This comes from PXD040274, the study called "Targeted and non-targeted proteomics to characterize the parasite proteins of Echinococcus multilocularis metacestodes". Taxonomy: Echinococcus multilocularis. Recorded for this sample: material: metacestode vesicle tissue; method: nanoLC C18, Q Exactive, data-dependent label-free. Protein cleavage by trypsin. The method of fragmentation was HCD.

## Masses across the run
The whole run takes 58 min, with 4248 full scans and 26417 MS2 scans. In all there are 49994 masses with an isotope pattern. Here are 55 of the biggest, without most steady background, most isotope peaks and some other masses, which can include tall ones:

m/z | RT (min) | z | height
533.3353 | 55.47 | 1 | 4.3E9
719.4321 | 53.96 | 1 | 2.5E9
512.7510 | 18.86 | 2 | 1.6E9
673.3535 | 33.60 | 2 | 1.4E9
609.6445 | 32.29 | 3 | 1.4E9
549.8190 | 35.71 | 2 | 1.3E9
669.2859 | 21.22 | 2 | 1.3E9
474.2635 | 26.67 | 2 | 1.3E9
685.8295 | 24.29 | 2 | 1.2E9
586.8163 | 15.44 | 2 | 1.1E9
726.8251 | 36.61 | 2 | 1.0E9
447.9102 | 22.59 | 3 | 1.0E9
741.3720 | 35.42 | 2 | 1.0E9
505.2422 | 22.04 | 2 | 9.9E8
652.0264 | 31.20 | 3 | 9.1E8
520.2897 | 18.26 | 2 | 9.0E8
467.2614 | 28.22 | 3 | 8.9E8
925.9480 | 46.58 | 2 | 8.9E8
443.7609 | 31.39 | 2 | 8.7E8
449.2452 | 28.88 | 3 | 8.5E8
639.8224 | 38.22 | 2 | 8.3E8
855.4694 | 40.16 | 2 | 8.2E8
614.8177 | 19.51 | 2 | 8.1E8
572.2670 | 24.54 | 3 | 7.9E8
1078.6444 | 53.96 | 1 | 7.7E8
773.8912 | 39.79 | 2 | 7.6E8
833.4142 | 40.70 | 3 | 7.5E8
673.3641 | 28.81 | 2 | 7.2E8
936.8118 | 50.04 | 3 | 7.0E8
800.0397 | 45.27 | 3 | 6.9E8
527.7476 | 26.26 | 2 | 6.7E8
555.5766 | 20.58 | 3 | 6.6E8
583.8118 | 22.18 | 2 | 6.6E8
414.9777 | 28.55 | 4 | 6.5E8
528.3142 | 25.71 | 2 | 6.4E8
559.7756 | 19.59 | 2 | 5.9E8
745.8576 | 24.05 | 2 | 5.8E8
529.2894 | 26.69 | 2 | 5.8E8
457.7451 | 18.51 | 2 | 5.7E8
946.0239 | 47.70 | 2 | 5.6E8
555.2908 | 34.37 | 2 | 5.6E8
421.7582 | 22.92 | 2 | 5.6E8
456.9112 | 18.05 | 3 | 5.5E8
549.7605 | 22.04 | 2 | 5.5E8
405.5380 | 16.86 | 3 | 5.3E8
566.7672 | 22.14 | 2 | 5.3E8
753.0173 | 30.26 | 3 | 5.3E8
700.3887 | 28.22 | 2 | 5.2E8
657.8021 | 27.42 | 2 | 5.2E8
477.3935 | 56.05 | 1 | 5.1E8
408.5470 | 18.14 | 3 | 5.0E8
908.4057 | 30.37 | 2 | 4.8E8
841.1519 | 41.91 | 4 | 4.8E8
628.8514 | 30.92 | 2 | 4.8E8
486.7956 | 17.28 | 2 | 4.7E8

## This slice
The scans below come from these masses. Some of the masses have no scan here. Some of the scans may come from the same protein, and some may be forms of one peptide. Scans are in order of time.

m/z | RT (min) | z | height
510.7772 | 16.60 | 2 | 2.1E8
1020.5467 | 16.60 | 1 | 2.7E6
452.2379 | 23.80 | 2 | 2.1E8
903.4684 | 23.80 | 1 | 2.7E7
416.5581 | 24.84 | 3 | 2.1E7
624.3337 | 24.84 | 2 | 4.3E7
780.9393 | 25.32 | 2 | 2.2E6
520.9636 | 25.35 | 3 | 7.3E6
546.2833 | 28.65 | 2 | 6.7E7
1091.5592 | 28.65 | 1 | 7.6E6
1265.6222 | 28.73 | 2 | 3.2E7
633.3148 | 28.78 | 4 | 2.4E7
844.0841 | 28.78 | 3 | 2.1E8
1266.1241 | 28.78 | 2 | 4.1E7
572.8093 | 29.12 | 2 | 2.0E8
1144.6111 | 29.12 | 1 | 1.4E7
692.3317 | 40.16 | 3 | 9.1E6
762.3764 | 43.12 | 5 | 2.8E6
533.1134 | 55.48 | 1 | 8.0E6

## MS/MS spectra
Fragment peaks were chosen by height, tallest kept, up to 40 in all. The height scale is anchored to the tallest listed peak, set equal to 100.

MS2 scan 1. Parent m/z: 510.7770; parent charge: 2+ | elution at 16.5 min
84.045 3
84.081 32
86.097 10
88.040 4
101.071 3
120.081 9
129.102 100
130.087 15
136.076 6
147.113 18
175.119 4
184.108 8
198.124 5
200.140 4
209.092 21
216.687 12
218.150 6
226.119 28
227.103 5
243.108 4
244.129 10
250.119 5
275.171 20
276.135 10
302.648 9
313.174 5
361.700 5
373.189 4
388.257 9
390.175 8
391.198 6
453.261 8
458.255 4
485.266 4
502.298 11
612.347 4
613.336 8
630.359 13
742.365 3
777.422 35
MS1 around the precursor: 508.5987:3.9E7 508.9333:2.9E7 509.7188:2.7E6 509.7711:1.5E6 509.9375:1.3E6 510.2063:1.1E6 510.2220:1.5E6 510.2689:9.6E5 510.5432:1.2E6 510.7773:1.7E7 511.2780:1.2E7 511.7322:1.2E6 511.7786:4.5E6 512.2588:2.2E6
Proposed peptide: DKFQNIGAK, 0.99
Fragment ions:
129.102 y1-H2O
777.422 y7
84.081 K-NH3 immonium
226.119 b2-H2O
275.171 y3
147.113 y1
130.087 y1-NH3
630.359 y6
502.298 y5
86.097 L/I immonium
244.129 b2
276.135 internal FQ
388.257 y4
120.081 F immonium
453.261 y8 2+
613.336 y6-NH3
390.175 internal FQN
218.150 y2
391.198 b3
227.103 b2-NH3
88.040 a1
373.189 b3-H2O
243.108 internal QN
485.266 y5-NH3
200.140 y2-H2O
101.071 Q immonium
84.045 Q-NH3 immonium

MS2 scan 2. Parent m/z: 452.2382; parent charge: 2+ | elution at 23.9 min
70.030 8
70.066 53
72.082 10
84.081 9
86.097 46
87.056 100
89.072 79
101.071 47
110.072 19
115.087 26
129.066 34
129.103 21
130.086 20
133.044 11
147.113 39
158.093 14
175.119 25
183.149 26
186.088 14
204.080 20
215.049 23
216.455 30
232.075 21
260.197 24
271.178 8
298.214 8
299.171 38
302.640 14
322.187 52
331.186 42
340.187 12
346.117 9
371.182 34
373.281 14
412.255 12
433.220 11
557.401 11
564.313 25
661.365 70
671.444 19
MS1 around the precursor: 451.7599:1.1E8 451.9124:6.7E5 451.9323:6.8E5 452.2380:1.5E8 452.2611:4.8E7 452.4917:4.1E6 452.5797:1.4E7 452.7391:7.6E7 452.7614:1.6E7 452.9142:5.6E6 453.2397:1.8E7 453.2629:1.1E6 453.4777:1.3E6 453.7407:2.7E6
Proposed peptide: GANPIEFR, 0.99
Fragment ions:
87.056 N immonium
661.365 y5
70.066 P immonium
322.187 y2
101.071 a2
86.097 L/I immonium
331.186 y5 2+
129.066 b2
175.119 y1
564.313 y4
158.093 y1-NH3
340.187 internal PIE
433.220 y3-H2O
Further peaks fit a co-eluting peptide: AC[Carbamidomethyl]NALLLK, 2+, precursor 451.76. Ions: y1 147.113, b2 232.075, y2 260.197, b3 346.117, y3 373.281, y5 557.401, y6 671.444

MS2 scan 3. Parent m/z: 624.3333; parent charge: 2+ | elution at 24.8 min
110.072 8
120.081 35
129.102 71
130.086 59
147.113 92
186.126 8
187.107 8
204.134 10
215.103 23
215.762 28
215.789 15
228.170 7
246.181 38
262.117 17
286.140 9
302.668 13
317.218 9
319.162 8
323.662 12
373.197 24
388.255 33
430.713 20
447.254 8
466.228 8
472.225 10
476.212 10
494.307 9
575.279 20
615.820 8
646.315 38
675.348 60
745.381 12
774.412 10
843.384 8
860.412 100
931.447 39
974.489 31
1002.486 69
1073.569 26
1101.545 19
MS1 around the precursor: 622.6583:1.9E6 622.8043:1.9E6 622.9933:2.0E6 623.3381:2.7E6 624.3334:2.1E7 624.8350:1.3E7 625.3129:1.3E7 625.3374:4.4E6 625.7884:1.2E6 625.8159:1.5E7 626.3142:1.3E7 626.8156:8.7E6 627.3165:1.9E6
Proposed peptide: RGVMMAVDAAVK, 0.99
Fragment ions:
860.412 b8
147.113 y1
129.102 y1-H2O
1002.486 b10
130.086 y1-NH3
931.447 b9
246.181 y2
646.315 b6
388.255 y4
974.489 a10
373.197 b7 2+
215.103 internal VD
430.713 b8 2+
575.279 b5
1101.545 b11
745.381 b7
323.662 b6 2+
286.140 internal AVD
317.218 y3
615.820 prec-NH3 2+
466.228 b9 2+
843.384 b8-NH3
187.107 internal VD-CO
228.170 y2-H2O

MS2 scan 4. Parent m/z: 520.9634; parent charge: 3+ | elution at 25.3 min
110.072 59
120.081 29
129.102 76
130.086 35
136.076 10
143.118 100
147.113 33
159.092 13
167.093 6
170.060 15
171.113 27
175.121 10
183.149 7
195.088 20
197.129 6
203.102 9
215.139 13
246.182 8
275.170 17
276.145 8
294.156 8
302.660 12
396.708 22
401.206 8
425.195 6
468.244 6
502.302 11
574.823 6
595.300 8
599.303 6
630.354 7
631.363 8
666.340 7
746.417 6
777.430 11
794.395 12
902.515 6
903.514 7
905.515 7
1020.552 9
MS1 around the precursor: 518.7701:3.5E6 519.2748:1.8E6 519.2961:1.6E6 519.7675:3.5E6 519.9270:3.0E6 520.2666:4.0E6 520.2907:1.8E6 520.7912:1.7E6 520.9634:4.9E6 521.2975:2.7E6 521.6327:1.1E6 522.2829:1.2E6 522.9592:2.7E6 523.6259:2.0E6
Compared with scan 1, this peptide measures about 540.33 Da heavier. Shared peaks include scan 1's y1, y3, y5, y6 and y7.
Proposed peptide: GIELKDKFQNIGAK, 0.99
Fragment ions:
143.118 a2
129.102 y1-H2O
130.086 y1-NH3
147.113 y1
120.081 F immonium
171.113 b2
275.170 y3
777.430 y7
502.302 y5
1020.552 y9
631.363 y11 2+
905.515 y8
630.354 y6
574.823 y10 2+
Further peaks fit a co-eluting peptide: HGVMIGAQVK, 2+, precursor 520.29. Ions: b2 195.088, y2 246.182, b3 294.156, b4 425.195, b6 595.300, b7 666.340, y7 746.417, b8 794.395, y9 902.515

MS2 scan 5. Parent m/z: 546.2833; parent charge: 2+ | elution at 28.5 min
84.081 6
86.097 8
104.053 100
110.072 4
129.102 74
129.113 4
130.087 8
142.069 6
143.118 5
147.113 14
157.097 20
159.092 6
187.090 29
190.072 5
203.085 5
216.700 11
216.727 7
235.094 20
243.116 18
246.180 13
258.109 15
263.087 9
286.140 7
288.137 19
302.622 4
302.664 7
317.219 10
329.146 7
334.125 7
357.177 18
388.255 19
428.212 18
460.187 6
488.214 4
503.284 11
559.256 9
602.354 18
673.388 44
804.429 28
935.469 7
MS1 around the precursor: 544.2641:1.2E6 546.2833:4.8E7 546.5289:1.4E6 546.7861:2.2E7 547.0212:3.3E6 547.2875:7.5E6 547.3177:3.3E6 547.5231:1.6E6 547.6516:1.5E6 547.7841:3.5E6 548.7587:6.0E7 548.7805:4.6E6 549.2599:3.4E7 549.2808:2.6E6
Against scan 3, this peptide measures about 156.10 Da lighter. Shared peaks include that scan's y1, y2, y3 and y4.
Proposed peptide: GVMMAVDAAVK, 0.99
Fragment ions:
104.053 M immonium
129.102 a2
673.388 y7
804.429 y8
235.094 internal MM-CO
157.097 b2
288.137 b3
388.255 y4
357.177 internal AVDA
602.354 y6
258.109 internal DAA
147.113 y1
246.180 y2
503.284 y5
317.219 y3
263.087 internal MM
130.087 y1-NH3
286.140 internal AVD
935.469 y9
334.125 internal MMA
84.081 K-NH3 immonium
203.085 internal MA

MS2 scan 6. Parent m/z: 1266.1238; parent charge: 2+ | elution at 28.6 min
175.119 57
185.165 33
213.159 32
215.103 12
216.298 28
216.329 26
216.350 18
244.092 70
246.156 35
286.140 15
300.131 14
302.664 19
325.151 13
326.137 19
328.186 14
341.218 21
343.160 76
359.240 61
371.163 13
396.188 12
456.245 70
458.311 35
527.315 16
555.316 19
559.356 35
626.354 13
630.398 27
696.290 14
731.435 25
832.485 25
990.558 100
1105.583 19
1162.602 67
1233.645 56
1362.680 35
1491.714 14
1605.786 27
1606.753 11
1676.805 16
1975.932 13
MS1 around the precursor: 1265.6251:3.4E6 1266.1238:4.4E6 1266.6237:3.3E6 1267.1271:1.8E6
Proposed peptide: LVQDVANNANEEAGDGTTTATVLAR with an M+1 precursor, 0.99
Fragment ions:
990.558 y10
343.160 internal VQD
244.092 internal QD
456.245 b4
1162.602 y12
359.240 y3
175.119 y1
1233.645 y13
1362.680 y14
246.156 y2
458.311 y4
559.356 y5
185.165 a2
213.159 b2
630.398 y6
1605.786 y16
832.485 y8
731.435 y7
341.218 b3
555.316 b5
1105.583 y11
527.315 a5
1676.805 y17
286.140 internal DVA
300.131 internal ANN
1491.714 y15
626.354 b6
1975.932 y20
215.103 internal DV

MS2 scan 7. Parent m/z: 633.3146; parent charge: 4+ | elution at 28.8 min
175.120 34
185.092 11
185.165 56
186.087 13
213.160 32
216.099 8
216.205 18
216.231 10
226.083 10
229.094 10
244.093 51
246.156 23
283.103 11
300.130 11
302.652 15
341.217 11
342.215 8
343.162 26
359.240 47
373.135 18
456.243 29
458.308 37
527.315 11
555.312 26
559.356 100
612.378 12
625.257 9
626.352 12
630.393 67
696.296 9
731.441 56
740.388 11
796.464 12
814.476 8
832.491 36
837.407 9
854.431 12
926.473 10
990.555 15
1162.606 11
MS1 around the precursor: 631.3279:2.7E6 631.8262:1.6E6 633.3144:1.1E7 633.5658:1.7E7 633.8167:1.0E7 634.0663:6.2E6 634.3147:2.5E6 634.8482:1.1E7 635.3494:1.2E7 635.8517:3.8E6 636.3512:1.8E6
Proposed peptide: LVQDVANNANEEAGDGTTTATVLAR, 0.99
Fragment ions:
559.356 y5
630.393 y6
185.165 a2
731.441 y7
244.093 internal QD
359.240 y3
458.308 y4
832.491 y8
175.120 y1
213.160 b2
456.243 b4
555.312 b5
343.162 internal VQD
246.156 y2
373.135 internal NEE
990.555 y10
186.087 internal AN
854.431 b8
626.352 b6
612.378 y6-H2O
740.388 b7
1162.606 y12
300.130 internal ANN
527.315 a5
341.217 b3
229.094 internal NN
837.407 b8-NH3
814.476 y8-H2O
342.215 y3-NH3
216.099 internal QD-CO

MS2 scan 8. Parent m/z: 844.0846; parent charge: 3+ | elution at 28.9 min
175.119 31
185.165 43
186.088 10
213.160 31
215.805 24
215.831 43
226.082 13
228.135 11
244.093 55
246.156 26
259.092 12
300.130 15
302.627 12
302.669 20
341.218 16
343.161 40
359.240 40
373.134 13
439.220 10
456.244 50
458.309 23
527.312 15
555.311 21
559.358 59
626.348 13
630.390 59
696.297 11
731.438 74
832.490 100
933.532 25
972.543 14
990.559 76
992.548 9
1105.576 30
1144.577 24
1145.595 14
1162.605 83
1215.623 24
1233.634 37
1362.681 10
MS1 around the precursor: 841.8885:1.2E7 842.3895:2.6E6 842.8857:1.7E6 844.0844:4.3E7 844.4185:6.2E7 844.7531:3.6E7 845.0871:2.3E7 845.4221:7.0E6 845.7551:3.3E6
The same neutral mass as scan 7, in a different charge state and at about the same time. The peaks in common include scan 7's y3, y4, y5, y6, y7, y8, y10 and y12.
Proposed peptide: LVQDVANNANEEAGDGTTTATVLAR, 0.99
Fragment ions:
832.490 y8
1162.605 y12
990.559 y10
731.438 y7
559.358 y5
630.390 y6
244.093 internal QD
456.244 b4
185.165 a2
343.161 internal VQD
359.240 y3
1233.634 y13
175.119 y1
213.160 b2
1105.576 y11
246.156 y2
933.532 y9
1215.623 y13-H2O
1144.577 y12-H2O
458.309 y4
555.311 b5
341.218 b3
300.130 internal ANN
1145.595 y12-NH3
972.543 y10-H2O
626.348 b6
373.134 internal NEE
259.092 internal EE
228.135 internal VQ
1362.681 y14
439.220 b4-NH3
186.088 internal AN

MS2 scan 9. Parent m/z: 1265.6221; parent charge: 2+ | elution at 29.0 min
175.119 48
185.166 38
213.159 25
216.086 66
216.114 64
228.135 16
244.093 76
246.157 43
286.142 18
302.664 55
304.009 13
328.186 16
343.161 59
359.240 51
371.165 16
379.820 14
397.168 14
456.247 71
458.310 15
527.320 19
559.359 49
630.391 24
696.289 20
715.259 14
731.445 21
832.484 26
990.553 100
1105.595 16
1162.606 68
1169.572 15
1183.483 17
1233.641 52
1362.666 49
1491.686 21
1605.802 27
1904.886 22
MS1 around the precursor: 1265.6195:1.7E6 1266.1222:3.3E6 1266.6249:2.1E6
Same neutral mass as scan 7, at another charge and at about the same time. Shared peaks include that scan's y3, y4, y5, y6, y7, y8, y10 and y12.
Proposed peptide: LVQDVANNANEEAGDGTTTATVLAR, 0.99
Fragment ions:
990.553 y10
244.093 internal QD
456.247 b4
1162.606 y12
343.161 internal VQD
1233.641 y13
359.240 y3
1362.666 y14
559.359 y5
175.119 y1
246.157 y2
185.166 a2
1605.802 y16
832.484 y8
213.159 b2
630.391 y6
1904.886 y19
731.445 y7
286.142 internal DVA
371.165 internal ANNA
228.135 internal VQ
1105.595 y11
458.310 y4

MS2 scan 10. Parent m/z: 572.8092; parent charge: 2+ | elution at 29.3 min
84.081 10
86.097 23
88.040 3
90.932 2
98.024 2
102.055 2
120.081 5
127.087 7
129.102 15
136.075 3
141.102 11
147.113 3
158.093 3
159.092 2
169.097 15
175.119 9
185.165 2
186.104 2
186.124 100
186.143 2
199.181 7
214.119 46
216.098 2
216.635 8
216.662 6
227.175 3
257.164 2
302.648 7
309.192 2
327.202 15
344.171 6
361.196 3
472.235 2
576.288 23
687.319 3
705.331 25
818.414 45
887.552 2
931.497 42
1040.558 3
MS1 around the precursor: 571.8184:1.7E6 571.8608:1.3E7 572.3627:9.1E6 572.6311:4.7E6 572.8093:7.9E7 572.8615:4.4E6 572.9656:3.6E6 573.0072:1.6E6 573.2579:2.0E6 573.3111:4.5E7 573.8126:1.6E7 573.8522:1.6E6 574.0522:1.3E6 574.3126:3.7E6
Proposed peptide: NVILESQWR, 0.99
Fragment ions:
186.124 a2
214.119 b2
818.414 y6
931.497 y7
705.331 y5
576.288 y4
86.097 L/I immonium
327.202 b3
175.119 y1
199.181 internal IL-CO
344.171 y2-NH3
361.196 y2
227.175 internal IL
158.093 y1-NH3
687.319 y5-H2O
159.092 W immonium
102.055 E immonium
309.192 b3-H2O
216.098 internal SQ
472.235 y3-NH3

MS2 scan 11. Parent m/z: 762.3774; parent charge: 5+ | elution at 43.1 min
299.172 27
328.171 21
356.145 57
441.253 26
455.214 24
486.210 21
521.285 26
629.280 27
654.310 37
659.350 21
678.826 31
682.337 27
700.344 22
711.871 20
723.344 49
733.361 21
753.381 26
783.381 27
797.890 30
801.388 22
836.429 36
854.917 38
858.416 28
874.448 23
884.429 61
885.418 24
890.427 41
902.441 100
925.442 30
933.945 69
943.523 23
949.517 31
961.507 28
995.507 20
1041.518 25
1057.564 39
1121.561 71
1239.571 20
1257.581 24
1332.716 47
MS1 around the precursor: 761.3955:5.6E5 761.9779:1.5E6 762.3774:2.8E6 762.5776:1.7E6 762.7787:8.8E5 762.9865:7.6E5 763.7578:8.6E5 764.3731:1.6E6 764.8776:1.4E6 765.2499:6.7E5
Proposed peptide: EMSRPVTTPEEVAQVATISANGDTSIGDLISDAM[Oxidation]KR with an M+2 precursor, 0.85
Fragment ions:
902.441 b8
1121.561 y10
933.945 y18 2+
884.429 b8-H2O
356.145 internal PEE
723.344 y6
890.427 y17 2+
1057.564 y10-CH4SO
854.917 y16 2+
654.310 internal PEEVAQ
836.429 y7
678.826 b12 2+
949.517 y8
925.442 y18-NH3 2+
797.890 y15 2+
299.172 internal VAQ
682.337 b6-H2O
783.381 b7-H2O
521.285 y4
1257.581 b11
455.214 internal PEEV
885.418 b8-NH3
874.448 a8
801.388 b7
700.344 b6
486.210 b4-H2O
659.350 y6-CH4SO
1239.571 b11-H2O
711.871 y13 2+

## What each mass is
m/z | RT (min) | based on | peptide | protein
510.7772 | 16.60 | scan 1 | DKFQNIGAK | Heat shock protein 60 (A0A068XUP7)
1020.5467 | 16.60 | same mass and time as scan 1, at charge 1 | DKFQNIGAK | Heat shock protein 60 (A0A068XUP7)
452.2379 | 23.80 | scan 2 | GANPIEFR | Heat shock protein 60 (A0A068XUP7)
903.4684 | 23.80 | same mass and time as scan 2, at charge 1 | GANPIEFR | Heat shock protein 60 (A0A068XUP7)
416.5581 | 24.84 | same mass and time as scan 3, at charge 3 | RGVMMAVDAAVK | Heat shock protein 60 (A0A068XUP7)
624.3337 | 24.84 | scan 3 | RGVMMAVDAAVK | Heat shock protein 60 (A0A068XUP7)
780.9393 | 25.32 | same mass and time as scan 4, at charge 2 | GIELKDKFQNIGAK | Heat shock protein 60 (A0A068XUP7)
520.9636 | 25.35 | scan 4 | GIELKDKFQNIGAK | Heat shock protein 60 (A0A068XUP7)
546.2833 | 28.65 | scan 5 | GVMMAVDAAVK | Heat shock protein 60 (A0A068XUP7)
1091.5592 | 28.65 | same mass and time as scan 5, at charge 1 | GVMMAVDAAVK | Heat shock protein 60 (A0A068XUP7)
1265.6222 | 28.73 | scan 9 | LVQDVANNANEEAGDGTTTATVLAR | Heat shock protein 60 (A0A068XUP7)
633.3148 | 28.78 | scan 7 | LVQDVANNANEEAGDGTTTATVLAR | Heat shock protein 60 (A0A068XUP7)
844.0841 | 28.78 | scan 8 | LVQDVANNANEEAGDGTTTATVLAR | Heat shock protein 60 (A0A068XUP7)
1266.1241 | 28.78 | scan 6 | LVQDVANNANEEAGDGTTTATVLAR with an M+1 precursor | Heat shock protein 60 (A0A068XUP7)
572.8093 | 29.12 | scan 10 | NVILESQWR | Heat shock protein 60 (A0A068XUP7)
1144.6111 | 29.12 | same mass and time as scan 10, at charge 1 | NVILESQWR | Heat shock protein 60 (A0A068XUP7)
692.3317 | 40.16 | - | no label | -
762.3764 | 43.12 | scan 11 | EMSRPVTTPEEVAQVATISANGDTSIGDLISDAM[Oxidation]KR with an M+2 precursor | Heat shock protein 60 (A0A068XUP7)
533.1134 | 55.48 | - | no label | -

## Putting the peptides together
- Scans 1, 2, 3, 4, 5, 6, 7, 8, 9, 10 and 11: 8 peptides of Heat shock protein 60 (EmuJ_001190900, A0A068XUP7). These scans cover residues 57-65, 79-117, 130-149 and 153-188 of its 568 residues.